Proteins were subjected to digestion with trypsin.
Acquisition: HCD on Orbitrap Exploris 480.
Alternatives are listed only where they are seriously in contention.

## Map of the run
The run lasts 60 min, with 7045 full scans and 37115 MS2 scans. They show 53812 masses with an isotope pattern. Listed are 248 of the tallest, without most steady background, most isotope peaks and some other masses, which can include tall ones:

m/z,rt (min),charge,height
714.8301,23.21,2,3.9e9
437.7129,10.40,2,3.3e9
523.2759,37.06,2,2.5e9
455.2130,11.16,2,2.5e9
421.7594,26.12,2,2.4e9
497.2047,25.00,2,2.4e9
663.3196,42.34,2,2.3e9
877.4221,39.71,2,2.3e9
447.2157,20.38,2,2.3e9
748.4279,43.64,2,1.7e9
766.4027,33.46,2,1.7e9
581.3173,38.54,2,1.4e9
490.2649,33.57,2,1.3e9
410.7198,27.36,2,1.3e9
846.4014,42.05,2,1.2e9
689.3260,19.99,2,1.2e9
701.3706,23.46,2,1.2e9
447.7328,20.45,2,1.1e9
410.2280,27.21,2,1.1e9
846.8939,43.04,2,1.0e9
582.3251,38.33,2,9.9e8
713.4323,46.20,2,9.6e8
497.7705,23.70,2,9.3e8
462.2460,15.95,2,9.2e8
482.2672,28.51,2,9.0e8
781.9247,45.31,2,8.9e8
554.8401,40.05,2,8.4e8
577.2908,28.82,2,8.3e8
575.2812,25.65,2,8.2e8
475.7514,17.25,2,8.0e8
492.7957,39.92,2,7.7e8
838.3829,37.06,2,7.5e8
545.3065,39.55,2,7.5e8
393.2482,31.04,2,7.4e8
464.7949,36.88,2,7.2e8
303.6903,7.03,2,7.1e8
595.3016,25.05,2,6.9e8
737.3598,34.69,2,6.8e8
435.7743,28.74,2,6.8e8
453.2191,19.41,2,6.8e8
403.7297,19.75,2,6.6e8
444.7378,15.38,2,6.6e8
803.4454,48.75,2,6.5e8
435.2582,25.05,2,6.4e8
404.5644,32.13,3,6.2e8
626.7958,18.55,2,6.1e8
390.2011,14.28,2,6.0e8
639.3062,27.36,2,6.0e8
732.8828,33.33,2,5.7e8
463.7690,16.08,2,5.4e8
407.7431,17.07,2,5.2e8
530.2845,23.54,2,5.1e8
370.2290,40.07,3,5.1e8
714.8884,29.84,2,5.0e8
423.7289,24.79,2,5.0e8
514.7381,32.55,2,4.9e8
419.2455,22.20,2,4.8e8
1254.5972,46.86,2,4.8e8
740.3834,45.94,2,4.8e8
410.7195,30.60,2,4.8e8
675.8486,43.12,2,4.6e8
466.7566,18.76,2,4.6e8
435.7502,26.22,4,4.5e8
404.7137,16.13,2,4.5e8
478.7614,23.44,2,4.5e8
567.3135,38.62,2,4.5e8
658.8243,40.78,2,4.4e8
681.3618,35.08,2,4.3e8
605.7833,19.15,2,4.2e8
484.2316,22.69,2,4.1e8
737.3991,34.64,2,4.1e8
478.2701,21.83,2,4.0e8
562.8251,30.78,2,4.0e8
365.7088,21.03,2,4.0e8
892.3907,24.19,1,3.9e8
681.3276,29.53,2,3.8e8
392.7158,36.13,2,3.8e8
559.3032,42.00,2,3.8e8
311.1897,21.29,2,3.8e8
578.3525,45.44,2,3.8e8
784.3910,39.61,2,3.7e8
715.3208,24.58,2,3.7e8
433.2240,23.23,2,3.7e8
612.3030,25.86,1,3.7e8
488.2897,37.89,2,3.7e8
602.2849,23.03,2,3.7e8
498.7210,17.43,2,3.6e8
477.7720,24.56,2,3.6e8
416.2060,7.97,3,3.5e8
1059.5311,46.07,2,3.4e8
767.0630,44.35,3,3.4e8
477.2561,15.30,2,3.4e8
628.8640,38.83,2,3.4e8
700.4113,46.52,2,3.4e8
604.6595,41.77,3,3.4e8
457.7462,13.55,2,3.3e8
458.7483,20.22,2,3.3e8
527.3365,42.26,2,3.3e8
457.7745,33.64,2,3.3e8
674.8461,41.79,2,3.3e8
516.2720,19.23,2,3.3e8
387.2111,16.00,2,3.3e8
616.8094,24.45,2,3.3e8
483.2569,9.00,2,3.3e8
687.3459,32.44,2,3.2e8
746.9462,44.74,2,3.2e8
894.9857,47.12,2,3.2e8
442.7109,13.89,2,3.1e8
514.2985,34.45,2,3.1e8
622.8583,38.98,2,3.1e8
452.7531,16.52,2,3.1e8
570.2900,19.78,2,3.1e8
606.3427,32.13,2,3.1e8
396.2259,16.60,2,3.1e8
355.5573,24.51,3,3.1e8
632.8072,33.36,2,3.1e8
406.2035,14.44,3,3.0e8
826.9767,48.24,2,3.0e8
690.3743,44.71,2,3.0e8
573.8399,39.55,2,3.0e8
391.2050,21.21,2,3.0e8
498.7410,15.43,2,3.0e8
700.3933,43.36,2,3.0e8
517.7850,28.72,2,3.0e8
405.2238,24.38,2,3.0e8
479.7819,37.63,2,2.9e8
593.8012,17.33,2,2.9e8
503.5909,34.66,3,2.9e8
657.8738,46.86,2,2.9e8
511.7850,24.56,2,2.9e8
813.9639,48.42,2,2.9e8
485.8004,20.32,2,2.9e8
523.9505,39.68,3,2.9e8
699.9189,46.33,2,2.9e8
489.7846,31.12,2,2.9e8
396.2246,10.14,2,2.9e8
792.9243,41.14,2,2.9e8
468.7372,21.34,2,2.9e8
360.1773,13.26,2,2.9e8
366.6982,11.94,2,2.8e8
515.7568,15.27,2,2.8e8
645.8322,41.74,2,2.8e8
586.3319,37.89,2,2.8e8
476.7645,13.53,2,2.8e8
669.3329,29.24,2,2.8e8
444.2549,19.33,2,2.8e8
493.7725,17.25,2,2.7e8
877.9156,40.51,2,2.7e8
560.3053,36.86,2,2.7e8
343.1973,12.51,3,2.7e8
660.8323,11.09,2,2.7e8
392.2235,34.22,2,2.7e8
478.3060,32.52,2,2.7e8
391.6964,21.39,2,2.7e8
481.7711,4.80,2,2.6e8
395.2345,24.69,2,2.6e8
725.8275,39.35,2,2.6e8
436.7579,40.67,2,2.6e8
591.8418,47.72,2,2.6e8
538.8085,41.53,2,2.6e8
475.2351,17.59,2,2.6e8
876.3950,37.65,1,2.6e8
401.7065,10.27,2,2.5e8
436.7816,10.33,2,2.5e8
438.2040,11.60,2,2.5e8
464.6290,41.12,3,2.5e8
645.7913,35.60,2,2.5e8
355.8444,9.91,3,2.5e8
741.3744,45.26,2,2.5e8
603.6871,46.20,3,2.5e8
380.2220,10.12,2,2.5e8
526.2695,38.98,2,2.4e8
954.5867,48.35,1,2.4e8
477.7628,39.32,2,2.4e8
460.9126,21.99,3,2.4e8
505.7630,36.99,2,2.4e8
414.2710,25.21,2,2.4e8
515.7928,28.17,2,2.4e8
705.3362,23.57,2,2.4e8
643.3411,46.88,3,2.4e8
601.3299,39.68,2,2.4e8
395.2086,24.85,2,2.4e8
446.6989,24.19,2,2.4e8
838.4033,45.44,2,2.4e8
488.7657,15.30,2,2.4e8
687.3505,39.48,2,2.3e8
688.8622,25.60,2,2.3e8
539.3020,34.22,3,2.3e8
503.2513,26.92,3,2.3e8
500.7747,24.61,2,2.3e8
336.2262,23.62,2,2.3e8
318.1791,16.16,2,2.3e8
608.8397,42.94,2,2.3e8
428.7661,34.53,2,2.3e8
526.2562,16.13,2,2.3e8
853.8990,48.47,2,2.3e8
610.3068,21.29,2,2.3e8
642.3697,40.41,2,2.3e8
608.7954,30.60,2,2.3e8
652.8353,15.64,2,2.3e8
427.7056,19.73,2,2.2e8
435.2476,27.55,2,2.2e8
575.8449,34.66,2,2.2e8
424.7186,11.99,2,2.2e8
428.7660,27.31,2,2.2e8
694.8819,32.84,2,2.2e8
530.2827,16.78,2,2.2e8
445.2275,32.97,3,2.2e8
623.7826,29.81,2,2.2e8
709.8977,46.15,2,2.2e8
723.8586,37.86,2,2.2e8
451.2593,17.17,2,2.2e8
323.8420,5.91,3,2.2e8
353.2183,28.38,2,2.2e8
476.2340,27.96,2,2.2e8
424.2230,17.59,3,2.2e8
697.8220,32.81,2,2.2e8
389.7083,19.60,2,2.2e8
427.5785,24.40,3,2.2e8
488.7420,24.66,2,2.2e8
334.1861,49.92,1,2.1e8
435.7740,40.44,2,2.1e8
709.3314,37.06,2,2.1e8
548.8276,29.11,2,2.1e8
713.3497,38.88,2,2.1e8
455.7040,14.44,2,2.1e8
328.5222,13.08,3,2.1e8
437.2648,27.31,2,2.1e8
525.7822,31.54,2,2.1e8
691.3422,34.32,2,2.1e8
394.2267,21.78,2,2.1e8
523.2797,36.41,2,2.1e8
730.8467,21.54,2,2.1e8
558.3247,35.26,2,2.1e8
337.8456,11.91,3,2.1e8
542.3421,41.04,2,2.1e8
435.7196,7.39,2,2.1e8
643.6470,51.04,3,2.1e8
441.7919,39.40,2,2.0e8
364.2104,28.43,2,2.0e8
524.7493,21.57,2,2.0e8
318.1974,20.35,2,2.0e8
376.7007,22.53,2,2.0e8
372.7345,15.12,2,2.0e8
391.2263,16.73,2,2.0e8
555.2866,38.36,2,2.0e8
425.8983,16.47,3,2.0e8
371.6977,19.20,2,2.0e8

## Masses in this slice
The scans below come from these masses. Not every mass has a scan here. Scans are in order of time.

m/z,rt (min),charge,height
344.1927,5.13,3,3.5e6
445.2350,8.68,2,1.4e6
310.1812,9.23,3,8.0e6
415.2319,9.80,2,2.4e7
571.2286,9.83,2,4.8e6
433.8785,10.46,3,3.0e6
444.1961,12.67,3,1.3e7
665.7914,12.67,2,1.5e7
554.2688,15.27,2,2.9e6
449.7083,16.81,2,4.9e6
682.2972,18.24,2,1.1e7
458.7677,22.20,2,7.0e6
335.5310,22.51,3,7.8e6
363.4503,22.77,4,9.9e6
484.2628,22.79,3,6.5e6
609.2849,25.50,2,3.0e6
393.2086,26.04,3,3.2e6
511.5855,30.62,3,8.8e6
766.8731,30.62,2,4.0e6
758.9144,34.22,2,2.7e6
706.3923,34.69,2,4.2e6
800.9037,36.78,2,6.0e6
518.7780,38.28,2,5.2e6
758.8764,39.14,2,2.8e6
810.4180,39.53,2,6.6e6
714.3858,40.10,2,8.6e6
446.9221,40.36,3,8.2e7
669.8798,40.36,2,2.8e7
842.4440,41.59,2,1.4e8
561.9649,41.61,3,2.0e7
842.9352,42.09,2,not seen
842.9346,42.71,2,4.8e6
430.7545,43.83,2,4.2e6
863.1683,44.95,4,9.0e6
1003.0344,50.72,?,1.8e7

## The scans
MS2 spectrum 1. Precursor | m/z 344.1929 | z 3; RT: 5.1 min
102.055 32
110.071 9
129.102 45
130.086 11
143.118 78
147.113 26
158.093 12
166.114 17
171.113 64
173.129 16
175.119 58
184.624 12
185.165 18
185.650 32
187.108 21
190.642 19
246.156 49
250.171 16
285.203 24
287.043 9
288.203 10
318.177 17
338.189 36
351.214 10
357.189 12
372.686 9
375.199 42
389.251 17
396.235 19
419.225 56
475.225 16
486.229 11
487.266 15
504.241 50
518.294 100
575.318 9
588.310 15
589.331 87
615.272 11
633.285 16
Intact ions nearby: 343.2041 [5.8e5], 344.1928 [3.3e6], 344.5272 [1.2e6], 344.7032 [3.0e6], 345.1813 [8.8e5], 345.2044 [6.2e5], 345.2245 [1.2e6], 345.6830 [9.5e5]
Interpretation: RKLEEEAR - 0.99
Peak identities: 102.06 immonium E; 158.09 y1-NH3; 175.12 y1; 190.64 b3-H2O++; 246.16 y2; 285.20 b2; 338.19 p-H2O+++; 357.19 y3-H2O; 375.20 y3; 486.23 y4-H2O; 504.24 y4; 615.27 y5-H2O; 633.29 y5

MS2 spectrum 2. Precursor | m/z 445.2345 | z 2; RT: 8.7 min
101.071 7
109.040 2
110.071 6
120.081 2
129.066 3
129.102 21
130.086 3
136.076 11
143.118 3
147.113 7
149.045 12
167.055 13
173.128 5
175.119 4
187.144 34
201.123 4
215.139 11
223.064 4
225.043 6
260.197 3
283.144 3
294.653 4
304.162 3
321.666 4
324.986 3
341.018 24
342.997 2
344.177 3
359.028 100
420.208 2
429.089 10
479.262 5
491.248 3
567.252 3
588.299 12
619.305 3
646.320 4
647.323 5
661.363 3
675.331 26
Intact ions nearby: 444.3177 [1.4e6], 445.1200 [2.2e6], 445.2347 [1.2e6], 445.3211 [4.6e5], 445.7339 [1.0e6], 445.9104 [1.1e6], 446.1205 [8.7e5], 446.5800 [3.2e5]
Interpretation: TLSPAEGSK - 0.99
Peak identities: 129.10 y1-H2O; 130.09 y1-NH3; 147.11 y1; 187.14 a2; 215.14 b2; 294.65 y6++; 420.21 y4; 491.25 y5; 588.30 y6; 675.33 y7

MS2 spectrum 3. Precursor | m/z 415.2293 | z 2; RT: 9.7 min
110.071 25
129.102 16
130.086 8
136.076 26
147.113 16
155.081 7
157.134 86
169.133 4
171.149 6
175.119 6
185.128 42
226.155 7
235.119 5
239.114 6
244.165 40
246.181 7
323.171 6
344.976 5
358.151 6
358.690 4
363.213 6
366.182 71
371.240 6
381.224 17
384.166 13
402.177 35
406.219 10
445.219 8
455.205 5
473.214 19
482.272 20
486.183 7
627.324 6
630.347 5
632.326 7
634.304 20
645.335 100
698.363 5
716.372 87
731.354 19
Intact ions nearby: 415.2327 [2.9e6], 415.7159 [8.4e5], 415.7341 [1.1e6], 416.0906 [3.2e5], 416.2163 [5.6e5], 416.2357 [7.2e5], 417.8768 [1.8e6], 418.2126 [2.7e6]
Interpretation: LAYTHPK - 0.90
Peak identities: 110.07 immonium H; 129.10 y1-H2O; 130.09 y1-NH3; 136.08 immonium Y; 147.11 y1; 157.13 a2; 185.13 b2; 226.16 y2-H2O; 235.12 int(HP); 239.11 int(TH); 244.17 y2; 323.17 y5++; 358.69 y6++; 363.21 y3-H2O; 381.22 y3; 384.17 int(YTH-H2O); 402.18 int(YTH); 473.21 int(AYTH); 482.27 y4; 627.32 y5-H2O; 645.34 y5; 698.36 y6-H2O; 716.37 y6

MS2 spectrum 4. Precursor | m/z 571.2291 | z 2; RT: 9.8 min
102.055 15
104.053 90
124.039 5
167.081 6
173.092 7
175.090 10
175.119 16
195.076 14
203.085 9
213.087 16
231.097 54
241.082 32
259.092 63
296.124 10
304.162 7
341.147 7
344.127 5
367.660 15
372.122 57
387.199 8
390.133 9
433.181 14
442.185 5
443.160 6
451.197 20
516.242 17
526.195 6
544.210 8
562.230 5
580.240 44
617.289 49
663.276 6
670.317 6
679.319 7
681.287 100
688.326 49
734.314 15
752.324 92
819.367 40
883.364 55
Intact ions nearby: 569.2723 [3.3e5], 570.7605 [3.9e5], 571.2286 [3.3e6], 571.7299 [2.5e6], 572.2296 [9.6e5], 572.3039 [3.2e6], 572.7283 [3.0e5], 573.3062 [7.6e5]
Interpretation: EEMATEM[Oxidation]ER - 0.99
Peak identities: 102.06 a1; 104.05 immonium M; 173.09 int(AT); 175.09 int(MA-CO); 175.12 y1; 203.09 int(MA); 231.10 a2; 241.08 b2-H2O; 259.09 b2; 304.16 y2; 341.15 y5++; 367.66 y6-H2O++; 372.12 b3-H2O; 387.20 y3-CH4SO; 390.13 b3; 442.19 y7++; 443.16 b4-H2O; 451.20 y3; 516.24 y4-CH4SO; 544.21 b5-H2O; 562.23 y4-H2O; 580.24 y4; 617.29 y5-CH4SO; 663.28 y5-H2O; 681.29 y5; 688.33 y6-CH4SO; 734.31 y6-H2O; 752.32 y6; 819.37 y7-CH4SO; 883.36 y7

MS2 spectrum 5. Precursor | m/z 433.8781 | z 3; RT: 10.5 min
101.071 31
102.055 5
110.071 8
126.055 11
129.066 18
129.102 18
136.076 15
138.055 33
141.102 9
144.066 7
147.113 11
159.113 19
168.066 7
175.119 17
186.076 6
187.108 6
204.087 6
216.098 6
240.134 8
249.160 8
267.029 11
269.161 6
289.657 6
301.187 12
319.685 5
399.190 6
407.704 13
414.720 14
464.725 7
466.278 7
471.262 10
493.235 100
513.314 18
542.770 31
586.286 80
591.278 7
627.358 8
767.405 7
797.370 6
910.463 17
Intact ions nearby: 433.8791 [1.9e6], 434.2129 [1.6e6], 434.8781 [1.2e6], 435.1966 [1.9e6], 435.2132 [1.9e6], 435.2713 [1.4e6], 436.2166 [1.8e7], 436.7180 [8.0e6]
Interpretation: GASVGNPERPC[Carbamidomethyl]R - 0.95
Peak identities: 101.07 a2; 102.06 immonium E; 129.07 b2; 159.11 int(SV-CO); 175.12 y1; 187.11 int(SV); 216.10 b3; 399.19 y6-NH3++; 407.70 y6++; 464.73 y7++; 493.24 y8++; 542.77 y9++; 586.29 y10++; 797.37 y6-NH3

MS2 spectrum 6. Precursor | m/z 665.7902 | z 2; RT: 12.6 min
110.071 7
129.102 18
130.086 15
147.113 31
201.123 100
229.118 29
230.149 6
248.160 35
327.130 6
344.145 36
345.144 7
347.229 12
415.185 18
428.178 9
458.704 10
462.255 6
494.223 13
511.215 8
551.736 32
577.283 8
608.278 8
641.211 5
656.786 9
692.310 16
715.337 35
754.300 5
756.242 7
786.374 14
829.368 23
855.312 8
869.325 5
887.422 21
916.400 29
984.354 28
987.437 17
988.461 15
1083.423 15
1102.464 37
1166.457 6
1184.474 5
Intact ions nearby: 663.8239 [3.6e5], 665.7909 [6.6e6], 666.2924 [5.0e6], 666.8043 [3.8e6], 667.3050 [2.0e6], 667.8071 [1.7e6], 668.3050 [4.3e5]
Interpretation: DIDASHDDDVTK - 0.99
Peak identities: 110.07 immonium H; 129.10 y1-H2O; 130.09 y1-NH3; 147.11 y1; 201.12 a2; 229.12 b2; 230.15 y2-H2O; 248.16 y2; 344.15 b3; 347.23 y3; 415.19 b4; 458.70 y8++; 462.26 y4; 494.22 y9++; 551.74 y10++; 577.28 y5; 608.28 y11++; 656.79 p-H2O++; 692.31 y6; 754.30 b7; 829.37 y7; 869.33 b8; 916.40 y8; 984.35 b9; 987.44 y9; 1083.42 b10; 1102.46 y10; 1166.46 b11-H2O; 1184.47 b11

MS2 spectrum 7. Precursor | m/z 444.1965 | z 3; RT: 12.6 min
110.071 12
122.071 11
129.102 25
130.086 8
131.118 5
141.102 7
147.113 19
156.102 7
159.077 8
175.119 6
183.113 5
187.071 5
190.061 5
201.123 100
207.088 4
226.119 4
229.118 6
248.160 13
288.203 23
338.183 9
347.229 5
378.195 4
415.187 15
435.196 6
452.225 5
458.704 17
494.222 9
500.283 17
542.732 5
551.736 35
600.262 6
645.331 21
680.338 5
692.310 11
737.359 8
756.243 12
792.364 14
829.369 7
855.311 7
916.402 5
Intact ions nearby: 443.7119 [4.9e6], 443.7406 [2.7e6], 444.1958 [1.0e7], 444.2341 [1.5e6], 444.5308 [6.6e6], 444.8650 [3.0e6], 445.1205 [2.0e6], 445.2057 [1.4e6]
Same neutral mass as scan 6, at another charge and at about the same time. The peaks in common include scan 6's y2, y3, y6, y7, y8, y8++, y9++ and y10++.
Interpretation: DIDASHDDDVTK - 0.99
Peak identities: 110.07 immonium H; 129.10 y1-H2O; 130.09 y1-NH3; 147.11 y1; 159.08 int(AS); 187.07 int(DA); 201.12 a2; 229.12 b2; 248.16 y2; 347.23 y3; 458.70 y8++; 494.22 y9++; 542.73 y10-H2O++; 551.74 y10++; 692.31 y6; 829.37 y7; 916.40 y8

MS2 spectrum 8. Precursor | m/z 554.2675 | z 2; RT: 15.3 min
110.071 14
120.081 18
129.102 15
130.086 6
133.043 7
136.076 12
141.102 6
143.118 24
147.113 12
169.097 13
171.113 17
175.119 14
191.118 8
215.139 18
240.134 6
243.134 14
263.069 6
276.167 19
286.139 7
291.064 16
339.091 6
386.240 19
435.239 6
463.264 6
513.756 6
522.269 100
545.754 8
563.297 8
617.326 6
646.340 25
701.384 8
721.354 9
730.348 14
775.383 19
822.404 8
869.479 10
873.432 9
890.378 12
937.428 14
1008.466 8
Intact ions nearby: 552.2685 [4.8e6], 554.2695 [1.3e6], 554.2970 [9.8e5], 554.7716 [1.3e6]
Interpretation: VADTGDIAAM[Oxidation]K - 0.90
Peak identities: 129.10 y1-H2O; 130.09 y1-NH3; 143.12 a2; 147.11 y1; 171.11 b2; 286.14 b3; 522.27 p-CH4SO++; 545.75 p-NH3++; 721.35 y7; 822.40 y8; 873.43 y9-CH4SO; 937.43 y9; 1008.47 y10

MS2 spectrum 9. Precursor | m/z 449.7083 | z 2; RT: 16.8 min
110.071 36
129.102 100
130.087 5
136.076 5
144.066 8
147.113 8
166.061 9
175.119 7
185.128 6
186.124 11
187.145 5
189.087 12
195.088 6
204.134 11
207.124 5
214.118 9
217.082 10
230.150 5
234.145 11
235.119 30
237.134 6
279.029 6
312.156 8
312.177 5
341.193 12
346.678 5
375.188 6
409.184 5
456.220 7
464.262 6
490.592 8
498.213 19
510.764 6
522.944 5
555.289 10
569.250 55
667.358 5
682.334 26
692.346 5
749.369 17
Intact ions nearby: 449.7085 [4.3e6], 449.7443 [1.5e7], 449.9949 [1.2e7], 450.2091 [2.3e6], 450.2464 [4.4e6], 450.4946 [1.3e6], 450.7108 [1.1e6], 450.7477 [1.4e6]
Interpretation: DTIAYC[Carbamidomethyl]R - 0.95
Peak identities: 136.08 immonium Y; 175.12 y1; 189.09 a2; 217.08 b2; 312.16 b3-H2O; 498.21 y3; 569.25 y4; 682.33 y5
Apparently also in the isolation window: TKPHVNVGTIGHVDHGK (4+), giving 147.11 y1; 204.13 y2; 230.15 b2; 341.19 y3; 456.22 y4; 464.26 b4; 555.29 y5; 692.35 y6; 749.37 y7

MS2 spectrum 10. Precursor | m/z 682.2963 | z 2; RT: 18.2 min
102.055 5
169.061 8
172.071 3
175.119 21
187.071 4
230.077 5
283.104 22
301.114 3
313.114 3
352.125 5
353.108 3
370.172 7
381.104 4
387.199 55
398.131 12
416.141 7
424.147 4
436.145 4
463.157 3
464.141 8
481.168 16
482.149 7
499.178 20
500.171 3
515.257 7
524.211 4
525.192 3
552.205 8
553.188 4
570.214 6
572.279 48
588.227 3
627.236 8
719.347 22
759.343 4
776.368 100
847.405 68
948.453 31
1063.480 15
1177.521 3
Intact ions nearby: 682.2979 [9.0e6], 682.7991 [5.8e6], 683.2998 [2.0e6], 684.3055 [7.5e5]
Interpretation: EGNDTAGFGQPDR - 0.99
Peak identities: 102.06 a1; 169.06 b2-H2O; 172.07 int(GN); 175.12 y1; 187.07 b2; 230.08 int(ND); 283.10 b3-H2O; 301.11 b3; 370.17 y3-NH3; 387.20 y3; 398.13 b4-H2O; 416.14 b4; 499.18 b5-H2O; 515.26 y4; 570.21 b6-H2O; 572.28 y5; 588.23 b6; 627.24 b7-H2O; 719.35 y6; 759.34 y7-NH3; 776.37 y7; 847.41 y8; 948.45 y9; 1063.48 y10; 1177.52 y11

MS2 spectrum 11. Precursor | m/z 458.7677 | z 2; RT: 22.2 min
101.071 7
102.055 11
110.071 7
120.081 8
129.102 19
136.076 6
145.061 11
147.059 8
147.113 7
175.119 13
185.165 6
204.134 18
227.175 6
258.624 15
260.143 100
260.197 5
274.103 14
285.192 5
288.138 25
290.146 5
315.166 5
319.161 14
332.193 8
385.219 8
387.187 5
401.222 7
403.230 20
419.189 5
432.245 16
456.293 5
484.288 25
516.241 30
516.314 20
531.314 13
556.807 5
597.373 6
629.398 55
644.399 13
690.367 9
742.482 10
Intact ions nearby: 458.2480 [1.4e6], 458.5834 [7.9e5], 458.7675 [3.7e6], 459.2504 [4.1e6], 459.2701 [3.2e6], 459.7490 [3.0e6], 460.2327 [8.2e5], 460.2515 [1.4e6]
Interpretation: TWLLLDR - 0.45; TLWLLDR - 0.30
Peak identities for the first candidate: 175.12 y1; 227.18 int(LL); 260.14 a2; 288.14 b2; 290.15 y2; 385.22 y3-H2O; 401.22 b3; 403.23 y3; 516.31 y4; 629.40 y5
Apparently also in the isolation window: SGELVLDGK (2+), giving 145.06 b2; 147.11 y1; 204.13 y2; 274.10 b3; 319.16 y3; 387.19 b4; 432.25 y4; 531.31 y5; 644.40 y6

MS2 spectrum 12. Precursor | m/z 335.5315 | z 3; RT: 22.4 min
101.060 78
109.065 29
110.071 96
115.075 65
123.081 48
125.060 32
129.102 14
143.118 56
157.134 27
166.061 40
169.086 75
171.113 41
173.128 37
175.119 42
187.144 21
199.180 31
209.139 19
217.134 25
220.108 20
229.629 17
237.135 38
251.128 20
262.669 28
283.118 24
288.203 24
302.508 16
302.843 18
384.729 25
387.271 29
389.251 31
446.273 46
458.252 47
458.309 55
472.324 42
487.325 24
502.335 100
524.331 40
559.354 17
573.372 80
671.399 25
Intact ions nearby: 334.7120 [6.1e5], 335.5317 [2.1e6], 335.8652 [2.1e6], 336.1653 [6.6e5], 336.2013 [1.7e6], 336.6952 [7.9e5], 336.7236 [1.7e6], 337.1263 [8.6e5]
Interpretation: unidentified

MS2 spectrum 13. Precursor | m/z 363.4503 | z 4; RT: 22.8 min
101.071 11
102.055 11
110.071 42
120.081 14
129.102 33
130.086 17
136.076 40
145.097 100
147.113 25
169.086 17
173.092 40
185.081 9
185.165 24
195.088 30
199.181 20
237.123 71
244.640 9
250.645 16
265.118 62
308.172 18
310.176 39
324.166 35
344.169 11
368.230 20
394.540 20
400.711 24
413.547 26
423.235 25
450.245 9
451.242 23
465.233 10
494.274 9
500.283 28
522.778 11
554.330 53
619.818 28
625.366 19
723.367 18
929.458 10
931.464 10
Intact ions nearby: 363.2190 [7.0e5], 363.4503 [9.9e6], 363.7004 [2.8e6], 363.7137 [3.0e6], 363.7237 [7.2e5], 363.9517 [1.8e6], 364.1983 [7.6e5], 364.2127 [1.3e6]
Interpretation: VIGHLAHGNLEYK - 0.99
Peak identities: 102.06 immonium E; 110.07 immonium H; 129.10 y1-H2O; 130.09 y1-NH3; 136.08 immonium Y; 147.11 y1; 185.17 a2; 308.17 int(IGH); 310.18 y2; 394.54 y10+++; 413.55 y11+++; 450.25 b9++; 451.24 y12+++; 522.78 y9++; 619.82 y11++; 723.37 y6; 931.46 y8

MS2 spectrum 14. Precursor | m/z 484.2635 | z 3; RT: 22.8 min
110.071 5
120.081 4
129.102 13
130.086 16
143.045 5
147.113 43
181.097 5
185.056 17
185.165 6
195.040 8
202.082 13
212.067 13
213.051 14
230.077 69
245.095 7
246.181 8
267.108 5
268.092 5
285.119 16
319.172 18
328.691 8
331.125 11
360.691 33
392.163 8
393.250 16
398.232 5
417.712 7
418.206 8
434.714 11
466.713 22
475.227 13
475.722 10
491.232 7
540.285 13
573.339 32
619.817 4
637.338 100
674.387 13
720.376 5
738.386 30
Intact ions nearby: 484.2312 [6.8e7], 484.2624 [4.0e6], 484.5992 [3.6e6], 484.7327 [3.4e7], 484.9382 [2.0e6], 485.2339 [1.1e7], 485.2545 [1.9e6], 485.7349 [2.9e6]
Interpretation: VIGHLAHGNLEYK - 0.60
Peak identities: 110.07 immonium H; 129.10 y1-H2O; 130.09 y1-NH3; 147.11 y1; 185.17 a2; 573.34 b6-H2O; 619.82 y11++
Apparently also in the isolation window: DNTPM[Oxidation]FVK (2+), giving 230.08 b2; 246.18 y2; 331.13 b3; 393.25 y3; 540.29 y4; 637.34 y5; 738.39 y6

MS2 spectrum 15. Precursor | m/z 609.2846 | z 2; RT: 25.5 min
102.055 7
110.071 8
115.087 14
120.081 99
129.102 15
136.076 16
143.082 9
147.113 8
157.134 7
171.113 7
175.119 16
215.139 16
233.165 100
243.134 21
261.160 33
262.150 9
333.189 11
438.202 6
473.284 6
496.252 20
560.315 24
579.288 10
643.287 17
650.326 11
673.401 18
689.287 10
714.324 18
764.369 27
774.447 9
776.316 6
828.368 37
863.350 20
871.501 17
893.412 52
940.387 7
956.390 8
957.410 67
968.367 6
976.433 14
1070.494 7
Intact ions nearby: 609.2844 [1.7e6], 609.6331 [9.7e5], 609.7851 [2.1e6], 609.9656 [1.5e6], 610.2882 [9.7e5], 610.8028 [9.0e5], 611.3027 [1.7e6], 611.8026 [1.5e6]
Interpretation: FLENAM[Oxidation]YASR - 0.99
Peak identities: 102.06 immonium E; 120.08 immonium F; 136.08 immonium Y; 175.12 y1; 215.14 int(LE-CO); 233.17 a2; 243.13 int(LE); 261.16 b2; 262.15 y2; 333.19 y3; 496.25 y4; 579.29 y5-CH4SO; 643.29 y5; 650.33 y6-CH4SO; 714.32 y6; 764.37 y7-CH4SO; 828.37 y7; 893.41 y8-CH4SO; 940.39 y8-NH3; 957.41 y8; 1070.49 y9

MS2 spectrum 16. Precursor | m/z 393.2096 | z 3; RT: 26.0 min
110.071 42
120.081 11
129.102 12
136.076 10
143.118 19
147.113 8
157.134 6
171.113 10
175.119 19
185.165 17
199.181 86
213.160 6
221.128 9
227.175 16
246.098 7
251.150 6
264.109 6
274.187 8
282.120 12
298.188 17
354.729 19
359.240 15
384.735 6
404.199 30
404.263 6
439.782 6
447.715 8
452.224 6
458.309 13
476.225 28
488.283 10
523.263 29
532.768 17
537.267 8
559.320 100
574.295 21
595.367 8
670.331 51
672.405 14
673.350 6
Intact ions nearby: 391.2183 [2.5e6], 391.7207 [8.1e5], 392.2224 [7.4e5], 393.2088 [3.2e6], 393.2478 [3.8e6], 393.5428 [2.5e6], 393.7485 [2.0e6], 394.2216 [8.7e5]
Interpretation: IIGSHFANYR - 0.99
Peak identities: 110.07 immonium H; 120.08 immonium F; 136.08 immonium Y; 143.12 int(IG-CO); 171.11 int(IG); 175.12 y1; 199.18 a2; 227.18 b2; 264.11 int(GSH-H2O); 282.12 int(GSH); 404.20 y6++; 447.72 y7++; 452.22 y3; 476.23 y8++; 523.26 y4; 532.77 y9++; 670.33 y5

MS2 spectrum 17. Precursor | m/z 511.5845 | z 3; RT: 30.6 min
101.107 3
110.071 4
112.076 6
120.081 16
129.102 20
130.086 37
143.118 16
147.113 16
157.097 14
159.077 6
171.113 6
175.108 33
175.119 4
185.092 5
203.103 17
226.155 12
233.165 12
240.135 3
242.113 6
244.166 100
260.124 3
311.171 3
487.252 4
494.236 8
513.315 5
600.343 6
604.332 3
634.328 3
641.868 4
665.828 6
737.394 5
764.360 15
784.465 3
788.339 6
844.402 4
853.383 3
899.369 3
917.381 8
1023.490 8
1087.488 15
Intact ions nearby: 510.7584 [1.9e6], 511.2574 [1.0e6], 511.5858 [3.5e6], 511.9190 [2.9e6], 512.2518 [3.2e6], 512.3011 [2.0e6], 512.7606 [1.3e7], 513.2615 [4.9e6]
Interpretation: TTGIEFM[Oxidation]HIQDPK - 0.99
Peak identities: 101.11 immonium K; 110.07 immonium H; 120.08 immonium F; 129.10 y1-H2O; 130.09 y1-NH3; 143.12 int(GI-CO); 147.11 y1; 159.08 int(TG); 171.11 int(GI); 175.11 a2; 185.09 b2-H2O; 203.10 b2; 226.16 y2-H2O; 242.11 b3-H2O; 244.17 y2; 260.12 b3; 487.25 y4; 494.24 int(HIQD); 665.83 y11++; 737.39 y6

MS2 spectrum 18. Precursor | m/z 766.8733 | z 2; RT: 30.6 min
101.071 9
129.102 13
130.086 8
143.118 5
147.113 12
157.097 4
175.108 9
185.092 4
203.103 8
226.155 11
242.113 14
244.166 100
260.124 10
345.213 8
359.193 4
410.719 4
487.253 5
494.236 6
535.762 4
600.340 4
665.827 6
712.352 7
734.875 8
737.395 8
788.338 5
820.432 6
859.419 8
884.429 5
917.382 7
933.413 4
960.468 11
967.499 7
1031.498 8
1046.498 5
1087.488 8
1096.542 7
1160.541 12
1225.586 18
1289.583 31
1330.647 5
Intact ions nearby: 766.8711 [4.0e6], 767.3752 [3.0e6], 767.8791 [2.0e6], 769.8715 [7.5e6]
The same neutral mass as scan 17, at another charge and at about the same time. Shared peaks include that scan's b2, b3, y1, y2, y4, y6 and y11++.
Interpretation: TTGIEFM[Oxidation]HIQDPK - 0.99
Peak identities: 101.07 immonium Q; 129.10 y1-H2O; 130.09 y1-NH3; 147.11 y1; 175.11 a2; 185.09 b2-H2O; 203.10 b2; 226.16 y2-H2O; 242.11 b3-H2O; 244.17 y2; 260.12 b3; 359.19 y3; 487.25 y4; 494.24 int(HIQD); 600.34 y5; 665.83 y11++; 734.88 p-CH4SO++; 737.40 y6; 820.43 y7-CH4SO; 884.43 y7; 933.41 b8; 967.50 y8-CH4SO; 1031.50 y8; 1046.50 b9; 1096.54 y9-CH4SO; 1160.54 y9; 1225.59 b11-CH4SO; 1289.58 b11; 1330.65 y11

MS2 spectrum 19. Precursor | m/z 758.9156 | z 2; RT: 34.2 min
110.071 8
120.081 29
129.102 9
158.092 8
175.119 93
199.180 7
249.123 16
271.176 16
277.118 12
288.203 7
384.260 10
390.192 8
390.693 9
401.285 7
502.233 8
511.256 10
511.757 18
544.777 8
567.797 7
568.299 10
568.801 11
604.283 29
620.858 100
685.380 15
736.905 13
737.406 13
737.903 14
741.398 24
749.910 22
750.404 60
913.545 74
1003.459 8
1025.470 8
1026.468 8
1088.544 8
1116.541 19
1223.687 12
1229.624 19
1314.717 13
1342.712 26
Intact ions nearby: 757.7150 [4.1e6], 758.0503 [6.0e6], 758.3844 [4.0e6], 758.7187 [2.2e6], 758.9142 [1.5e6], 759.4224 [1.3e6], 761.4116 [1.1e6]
Interpretation: FEGNRPTNSILLR - 0.99
Peak identities: 120.08 immonium F; 158.09 y1-NH3; 175.12 y1; 249.12 a2; 271.18 y2-NH3; 277.12 b2; 288.20 y2; 384.26 y3-NH3; 401.29 y3; 502.23 b9++; 604.28 b5; 620.86 y11++; 685.38 y12++; 749.91 p-H2O++; 750.40 p-NH3++; 913.55 y8; 1003.46 b9; 1088.54 a10; 1116.54 b10; 1223.69 y11-NH3; 1229.62 b11; 1314.72 a12; 1342.71 b12

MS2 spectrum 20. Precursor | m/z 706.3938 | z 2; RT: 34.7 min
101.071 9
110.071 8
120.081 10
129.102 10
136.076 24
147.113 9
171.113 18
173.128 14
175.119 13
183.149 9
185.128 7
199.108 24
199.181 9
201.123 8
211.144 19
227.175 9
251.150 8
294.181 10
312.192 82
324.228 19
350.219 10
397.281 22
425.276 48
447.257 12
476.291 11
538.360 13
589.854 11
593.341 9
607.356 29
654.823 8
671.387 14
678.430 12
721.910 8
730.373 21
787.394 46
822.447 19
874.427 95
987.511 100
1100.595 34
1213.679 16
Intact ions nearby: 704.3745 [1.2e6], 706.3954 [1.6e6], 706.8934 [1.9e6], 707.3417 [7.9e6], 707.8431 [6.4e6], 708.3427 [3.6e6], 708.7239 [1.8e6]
Interpretation: TPLIISGPADQATK - 0.99
Peak identities: 101.07 immonium Q; 129.10 y1-H2O; 147.11 y1; 171.11 a2; 173.13 int(IS-CO); 183.15 int(PL-CO); 199.11 b2; 199.18 int(LI-CO); 201.12 int(IS); 211.14 int(PL); 227.18 int(LI); 294.18 b3-H2O; 312.19 b3; 324.23 int(PLI); 397.28 a4; 425.28 b4; 447.26 y4; 538.36 b5; 730.37 y7; 787.39 y8; 874.43 y9; 987.51 y10; 1100.60 y11; 1213.68 y12

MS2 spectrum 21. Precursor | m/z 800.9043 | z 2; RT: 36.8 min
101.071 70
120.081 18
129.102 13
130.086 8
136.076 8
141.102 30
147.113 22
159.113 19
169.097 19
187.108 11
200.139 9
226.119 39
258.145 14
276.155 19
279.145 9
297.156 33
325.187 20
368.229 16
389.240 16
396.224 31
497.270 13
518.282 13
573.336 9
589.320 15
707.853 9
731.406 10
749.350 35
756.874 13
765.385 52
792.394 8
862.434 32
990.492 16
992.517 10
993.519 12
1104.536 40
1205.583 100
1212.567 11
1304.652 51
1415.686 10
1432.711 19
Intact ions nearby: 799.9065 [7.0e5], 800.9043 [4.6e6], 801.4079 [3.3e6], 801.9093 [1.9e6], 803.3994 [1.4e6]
Interpretation: APQVTNQLC[Carbamidomethyl]AEIEK - 0.99
Peak identities: 101.07 immonium Q; 129.10 y1-H2O; 130.09 y1-NH3; 141.10 a2; 147.11 y1; 169.10 b2; 226.12 int(PQ); 258.15 y2-H2O; 276.16 y2; 279.15 b3-H2O; 297.16 b3; 325.19 int(PQV); 368.23 a4; 389.24 y3; 396.22 b4; 497.27 b5; 518.28 y4; 589.32 y5; 707.85 y12-H2O++; 749.35 y6; 756.87 y13-NH3++; 765.39 y13++; 792.39 p-NH3++; 862.43 y7; 990.49 y8; 1104.54 y9; 1205.58 y10; 1212.57 b11; 1304.65 y11; 1415.69 y12-NH3; 1432.71 y12

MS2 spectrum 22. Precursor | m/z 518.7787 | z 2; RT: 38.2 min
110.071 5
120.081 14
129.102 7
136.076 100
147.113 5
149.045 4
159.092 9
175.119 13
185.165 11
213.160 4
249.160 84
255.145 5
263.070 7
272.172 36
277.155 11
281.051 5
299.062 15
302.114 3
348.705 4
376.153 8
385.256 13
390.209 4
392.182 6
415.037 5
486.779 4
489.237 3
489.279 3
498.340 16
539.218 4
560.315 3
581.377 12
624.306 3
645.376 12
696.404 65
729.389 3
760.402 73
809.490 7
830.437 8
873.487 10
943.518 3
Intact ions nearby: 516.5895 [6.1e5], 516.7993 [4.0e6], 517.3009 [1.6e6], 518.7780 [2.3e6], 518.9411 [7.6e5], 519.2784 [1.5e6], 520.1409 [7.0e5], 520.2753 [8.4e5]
Interpretation: YIDM[Oxidation]LIPR - 0.99
Peak identities: 136.08 immonium Y; 175.12 y1; 249.16 a2; 255.15 y2-NH3; 263.07 int(DM[Oxidation]); 272.17 y2; 277.16 b2; 376.15 int(IDM[Oxidation]); 385.26 y3; 392.18 b3; 486.78 p-CH4SO++; 489.24 int(IDM[Oxidation]L); 498.34 y4; 539.22 b4; 581.38 y5-CH4SO; 645.38 y5; 696.40 y6-CH4SO; 760.40 y6; 809.49 y7-CH4SO; 873.49 y7

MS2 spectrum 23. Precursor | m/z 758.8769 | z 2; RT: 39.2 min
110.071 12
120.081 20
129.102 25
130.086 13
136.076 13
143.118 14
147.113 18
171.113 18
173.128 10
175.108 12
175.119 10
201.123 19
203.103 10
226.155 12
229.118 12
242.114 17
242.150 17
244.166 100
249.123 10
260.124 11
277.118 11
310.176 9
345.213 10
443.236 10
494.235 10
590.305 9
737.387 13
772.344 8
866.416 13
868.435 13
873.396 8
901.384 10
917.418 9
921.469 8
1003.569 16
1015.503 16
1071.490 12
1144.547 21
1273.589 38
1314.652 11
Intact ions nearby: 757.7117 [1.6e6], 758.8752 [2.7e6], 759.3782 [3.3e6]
Against scan 17, this peptide measures about 15.99 Da lighter. Shared peaks include that scan's b2, b3, y1 and y2.
Interpretation: TTGIEFMHIQDPK - 0.99
Peak identities: 110.07 immonium H; 120.08 immonium F; 129.10 y1-H2O; 130.09 y1-NH3; 143.12 int(GI-CO); 147.11 y1; 171.11 int(GI); 175.11 a2; 203.10 b2; 226.16 y2-H2O; 242.11 b3-H2O; 242.15 int(IQ); 244.17 y2; 249.12 int(EF-CO); 260.12 b3; 277.12 int(EF); 494.24 int(HIQD); 868.44 y7; 917.42 b8; 1015.50 y8; 1144.55 y9; 1273.59 b11; 1314.65 y11

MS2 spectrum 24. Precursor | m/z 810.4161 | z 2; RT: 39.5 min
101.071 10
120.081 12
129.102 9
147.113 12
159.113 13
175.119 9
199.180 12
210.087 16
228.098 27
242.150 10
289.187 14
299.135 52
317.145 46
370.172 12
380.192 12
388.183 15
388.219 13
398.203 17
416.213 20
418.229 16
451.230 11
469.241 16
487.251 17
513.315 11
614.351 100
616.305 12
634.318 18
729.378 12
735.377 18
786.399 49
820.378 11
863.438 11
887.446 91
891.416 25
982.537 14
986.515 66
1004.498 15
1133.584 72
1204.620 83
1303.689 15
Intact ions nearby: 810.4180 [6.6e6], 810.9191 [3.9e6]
Interpretation: GSTAVAFVTGDPVEAAK - 0.99
Peak identities: 120.08 immonium F; 129.10 y1-H2O; 147.11 y1; 228.10 b3-H2O; 242.15 int(AVA); 289.19 y3; 299.14 b4-H2O; 317.15 b4; 388.22 a5; 398.20 b5-H2O; 416.21 b5; 418.23 y4; 469.24 b6-H2O; 487.25 b6; 614.35 y6; 616.31 b7-H2O; 634.32 b7; 729.38 y7; 786.40 y8; 887.45 y9; 986.52 y10; 1133.58 y11; 1204.62 y12; 1303.69 y13

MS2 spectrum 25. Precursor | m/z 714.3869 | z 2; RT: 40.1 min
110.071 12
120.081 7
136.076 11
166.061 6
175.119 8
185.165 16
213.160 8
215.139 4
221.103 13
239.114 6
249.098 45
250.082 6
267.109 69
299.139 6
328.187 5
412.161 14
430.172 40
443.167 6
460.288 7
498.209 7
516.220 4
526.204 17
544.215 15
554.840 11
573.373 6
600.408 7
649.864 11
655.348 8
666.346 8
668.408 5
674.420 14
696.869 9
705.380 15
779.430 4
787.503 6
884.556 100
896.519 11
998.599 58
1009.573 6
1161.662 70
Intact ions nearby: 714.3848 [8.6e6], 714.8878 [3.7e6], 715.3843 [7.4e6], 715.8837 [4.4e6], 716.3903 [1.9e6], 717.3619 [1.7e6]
Interpretation: EHYNPITLAITR - 0.99
Peak identities: 110.07 immonium H; 136.08 immonium Y; 175.12 y1; 215.14 int(IT); 239.11 a2; 249.10 b2-H2O; 267.11 b2; 412.16 b3-H2O; 430.17 b3; 460.29 y4; 516.22 a4; 526.20 b4-H2O; 544.22 b4; 573.37 y5; 649.86 y11++; 674.42 y6; 705.38 p-H2O++; 787.50 y7; 884.56 y8; 998.60 y9; 1161.66 y10

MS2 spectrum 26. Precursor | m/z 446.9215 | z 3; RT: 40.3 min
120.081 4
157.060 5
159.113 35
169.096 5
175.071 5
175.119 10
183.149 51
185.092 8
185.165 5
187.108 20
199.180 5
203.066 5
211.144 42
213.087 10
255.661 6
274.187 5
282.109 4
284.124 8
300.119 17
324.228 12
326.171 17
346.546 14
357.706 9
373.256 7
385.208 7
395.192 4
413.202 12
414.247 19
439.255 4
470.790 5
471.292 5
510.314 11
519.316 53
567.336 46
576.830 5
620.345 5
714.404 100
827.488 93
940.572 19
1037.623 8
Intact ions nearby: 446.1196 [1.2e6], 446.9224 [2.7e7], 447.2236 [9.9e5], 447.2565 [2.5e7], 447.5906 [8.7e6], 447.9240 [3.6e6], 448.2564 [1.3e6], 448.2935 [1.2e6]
Interpretation: VSDPIIFGHVVR - 0.99
Peak identities: 120.08 immonium F; 159.11 a2; 169.10 b2-H2O; 175.07 int(SD-CO); 175.12 y1; 183.15 int(PI-CO); 185.09 int(DP-CO); 187.11 b2; 203.07 int(SD); 211.14 int(PI); 213.09 int(DP); 255.66 y4++; 274.19 y2; 282.11 int(SDP-H2O); 284.12 b3-H2O; 300.12 int(SDP); 324.23 int(PII); 326.17 int(DPI); 346.55 y9+++; 357.71 y6++; 373.26 y3; 413.20 int(SDPI); 414.25 y7++; 439.26 int(DPII); 470.79 y8++; 471.29 y8++ iso1; 510.31 y4; 519.32 y9++; 567.34 y5; 576.83 y10++; 620.35 y11++; 714.40 y6; 827.49 y7; 940.57 y8; 1037.62 y9

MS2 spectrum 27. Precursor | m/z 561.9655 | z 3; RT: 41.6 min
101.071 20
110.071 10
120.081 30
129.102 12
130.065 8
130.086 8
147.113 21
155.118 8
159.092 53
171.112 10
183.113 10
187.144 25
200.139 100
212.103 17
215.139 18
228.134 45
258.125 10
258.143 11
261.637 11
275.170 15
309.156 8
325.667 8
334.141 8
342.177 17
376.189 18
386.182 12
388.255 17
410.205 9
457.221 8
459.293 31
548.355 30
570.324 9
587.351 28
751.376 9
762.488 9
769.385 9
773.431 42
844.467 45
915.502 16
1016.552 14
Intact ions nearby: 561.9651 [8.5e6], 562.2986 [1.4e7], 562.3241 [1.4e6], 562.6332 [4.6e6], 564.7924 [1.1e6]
Interpretation: NINPTQTAAWQALQK - 0.99
Peak identities: 101.07 immonium Q; 129.10 y1-H2O; 130.09 y1-NH3; 147.11 y1; 159.09 immonium W; 200.14 a2; 212.10 int(NP); 228.13 b2; 258.13 int(AW); 258.14 y2-NH3; 275.17 y2; 342.18 b3; 386.18 int(AWQ); 388.26 y3; 457.22 int(AAWQ); 459.29 y4; 570.32 y5-NH3; 587.35 y5; 751.38 b7-H2O; 769.39 b7; 773.43 y6; 844.47 y7; 915.50 y8; 1016.55 y9

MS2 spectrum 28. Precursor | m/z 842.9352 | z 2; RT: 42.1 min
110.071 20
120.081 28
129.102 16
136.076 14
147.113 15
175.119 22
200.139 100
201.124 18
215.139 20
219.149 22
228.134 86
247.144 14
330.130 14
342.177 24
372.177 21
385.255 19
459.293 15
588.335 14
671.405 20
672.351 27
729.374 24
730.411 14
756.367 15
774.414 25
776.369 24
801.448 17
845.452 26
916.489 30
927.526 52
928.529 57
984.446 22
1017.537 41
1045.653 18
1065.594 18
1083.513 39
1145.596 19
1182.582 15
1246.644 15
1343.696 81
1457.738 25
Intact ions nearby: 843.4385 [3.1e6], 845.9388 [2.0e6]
Relative to scan 27, the neutral mass is about 0.98 Da heavier. The peaks in common include scan 27's b2, b3, y1 and y4. Moved by the same mass: scan 27's y5 to 588.34, y6 to 774.41, y7 to 845.45, y8 to 916.49, y9 to 1017.54.
Interpretation: NINPTQTAAWQ[Deamidated]ALQK - 0.95
Peak identities: 129.10 y1-H2O; 147.11 y1; 200.14 a2; 228.13 b2; 342.18 b3; 459.29 y4; 588.34 y5; 672.35 y12++; 729.37 y13++; 774.41 y6; 845.45 y7; 916.49 y8; 1017.54 y9; 1145.60 y10; 1246.64 y11; 1343.70 y12; 1457.74 y13

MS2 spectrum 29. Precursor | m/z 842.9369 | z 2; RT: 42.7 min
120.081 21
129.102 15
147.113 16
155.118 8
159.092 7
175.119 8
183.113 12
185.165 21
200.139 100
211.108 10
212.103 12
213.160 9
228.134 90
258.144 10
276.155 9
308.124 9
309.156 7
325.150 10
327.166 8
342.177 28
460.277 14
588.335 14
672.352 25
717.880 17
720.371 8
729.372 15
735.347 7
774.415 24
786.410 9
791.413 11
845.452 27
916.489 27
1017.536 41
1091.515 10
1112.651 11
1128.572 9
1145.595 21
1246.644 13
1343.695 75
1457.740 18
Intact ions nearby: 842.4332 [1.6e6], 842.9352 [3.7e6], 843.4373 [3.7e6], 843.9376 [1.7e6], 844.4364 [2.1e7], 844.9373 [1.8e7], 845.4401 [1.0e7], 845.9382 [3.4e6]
The same precursor as scan 28. A modification may sit on another residue here, which would move the fragments between the two sites. The peaks in common include that scan's y8, y9, y10, y11, y12, y12++, y13 and y13++.
Interpretation: NINPTQTAAWQALQ[Deamidated]K - 0.99
Peak identities: 129.10 y1-H2O; 147.11 y1; 159.09 immonium W; 200.14 a2; 211.11 b2-NH3; 212.10 int(NP); 228.13 b2; 258.14 y2-H2O; 276.16 y2; 309.16 int(PTQ-H2O); 325.15 b3-NH3; 327.17 int(PTQ); 342.18 b3; 460.28 y4; 588.34 y5; 672.35 y12++; 720.37 y13-H2O++; 729.37 y13++; 774.42 y6; 845.45 y7; 916.49 y8; 1017.54 y9; 1128.57 y10-NH3; 1145.60 y10; 1246.64 y11; 1343.70 y12; 1457.74 y13

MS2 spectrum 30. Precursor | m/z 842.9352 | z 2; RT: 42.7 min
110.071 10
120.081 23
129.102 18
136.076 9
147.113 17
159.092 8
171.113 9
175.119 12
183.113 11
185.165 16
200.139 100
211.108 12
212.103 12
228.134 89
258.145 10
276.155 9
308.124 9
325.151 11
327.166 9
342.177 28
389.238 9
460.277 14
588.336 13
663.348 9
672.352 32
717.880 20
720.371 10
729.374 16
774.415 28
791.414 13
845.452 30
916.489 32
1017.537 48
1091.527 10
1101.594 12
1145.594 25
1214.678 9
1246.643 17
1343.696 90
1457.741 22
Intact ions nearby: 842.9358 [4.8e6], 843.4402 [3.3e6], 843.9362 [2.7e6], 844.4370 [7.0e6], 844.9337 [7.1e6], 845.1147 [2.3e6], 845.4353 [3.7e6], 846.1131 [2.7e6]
The same precursor as scan 28. A modification may sit on another residue here, which would move the fragments between the two sites. Shared peaks include scan 28's y8, y9, y10, y11, y12, y12++, y13 and y13++.
Interpretation: NINPTQTAAWQALQ[Deamidated]K - 0.99
Peak identities: 129.10 y1-H2O; 147.11 y1; 159.09 immonium W; 200.14 a2; 211.11 b2-NH3; 212.10 int(NP); 228.13 b2; 258.15 y2-H2O; 276.16 y2; 325.15 b3-NH3; 327.17 int(PTQ); 342.18 b3; 389.24 y3; 460.28 y4; 588.34 y5; 663.35 y12-H2O++; 672.35 y12++; 720.37 y13-H2O++; 729.37 y13++; 774.42 y6; 845.45 y7; 916.49 y8; 1017.54 y9; 1145.59 y10; 1246.64 y11; 1343.70 y12; 1457.74 y13

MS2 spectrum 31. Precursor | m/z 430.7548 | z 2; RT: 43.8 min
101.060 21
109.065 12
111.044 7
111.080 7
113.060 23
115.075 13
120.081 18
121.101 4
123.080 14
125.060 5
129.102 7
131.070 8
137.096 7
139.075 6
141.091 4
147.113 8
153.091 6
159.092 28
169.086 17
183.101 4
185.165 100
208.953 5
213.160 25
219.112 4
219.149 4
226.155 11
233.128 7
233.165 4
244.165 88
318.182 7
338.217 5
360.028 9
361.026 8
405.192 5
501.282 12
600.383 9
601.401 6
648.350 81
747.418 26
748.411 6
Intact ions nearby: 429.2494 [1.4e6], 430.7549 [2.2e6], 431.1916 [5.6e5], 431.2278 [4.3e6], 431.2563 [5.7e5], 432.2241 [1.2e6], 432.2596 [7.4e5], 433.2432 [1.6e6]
Interpretation: IVFAWPK - 0.95
Peak identities: 120.08 immonium F; 129.10 y1-H2O; 147.11 y1; 159.09 immonium W; 185.17 a2; 213.16 b2; 219.11 int(FA); 226.16 y2-H2O; 244.17 y2; 318.18 int(VFA); 405.19 int(FAW); 501.28 y4; 648.35 y5; 747.42 y6

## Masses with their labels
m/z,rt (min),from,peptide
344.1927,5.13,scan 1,RKLEEEAR
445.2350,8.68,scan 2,TLSPAEGSK
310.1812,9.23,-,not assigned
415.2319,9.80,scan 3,LAYTHPK
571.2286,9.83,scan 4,EEMATEM[Oxidation]ER
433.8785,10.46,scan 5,GASVGNPERPC[Carbamidomethyl]R
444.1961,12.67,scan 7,DIDASHDDDVTK
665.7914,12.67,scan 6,DIDASHDDDVTK
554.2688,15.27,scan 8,VADTGDIAAM[Oxidation]K
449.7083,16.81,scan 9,DTIAYC[Carbamidomethyl]R
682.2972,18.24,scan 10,EGNDTAGFGQPDR
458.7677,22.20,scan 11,TWLLLDR (only a guess)
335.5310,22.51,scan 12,not assigned
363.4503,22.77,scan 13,VIGHLAHGNLEYK
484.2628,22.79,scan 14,VIGHLAHGNLEYK (uncertain)
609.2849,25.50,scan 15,FLENAM[Oxidation]YASR
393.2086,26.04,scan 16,IIGSHFANYR
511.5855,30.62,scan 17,TTGIEFM[Oxidation]HIQDPK
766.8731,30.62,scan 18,TTGIEFM[Oxidation]HIQDPK
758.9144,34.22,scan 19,FEGNRPTNSILLR
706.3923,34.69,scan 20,TPLIISGPADQATK
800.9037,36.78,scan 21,APQVTNQLC[Carbamidomethyl]AEIEK
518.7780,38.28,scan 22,YIDM[Oxidation]LIPR
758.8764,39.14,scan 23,TTGIEFMHIQDPK
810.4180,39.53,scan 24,GSTAVAFVTGDPVEAAK
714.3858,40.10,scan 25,EHYNPITLAITR
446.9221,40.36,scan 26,VSDPIIFGHVVR
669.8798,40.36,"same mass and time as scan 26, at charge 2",VSDPIIFGHVVR
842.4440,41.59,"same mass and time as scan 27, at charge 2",NINPTQTAAWQALQK
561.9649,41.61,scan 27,NINPTQTAAWQALQK
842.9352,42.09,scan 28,NINPTQTAAWQ[Deamidated]ALQK
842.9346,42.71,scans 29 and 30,NINPTQTAAWQALQ[Deamidated]K
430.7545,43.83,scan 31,IVFAWPK
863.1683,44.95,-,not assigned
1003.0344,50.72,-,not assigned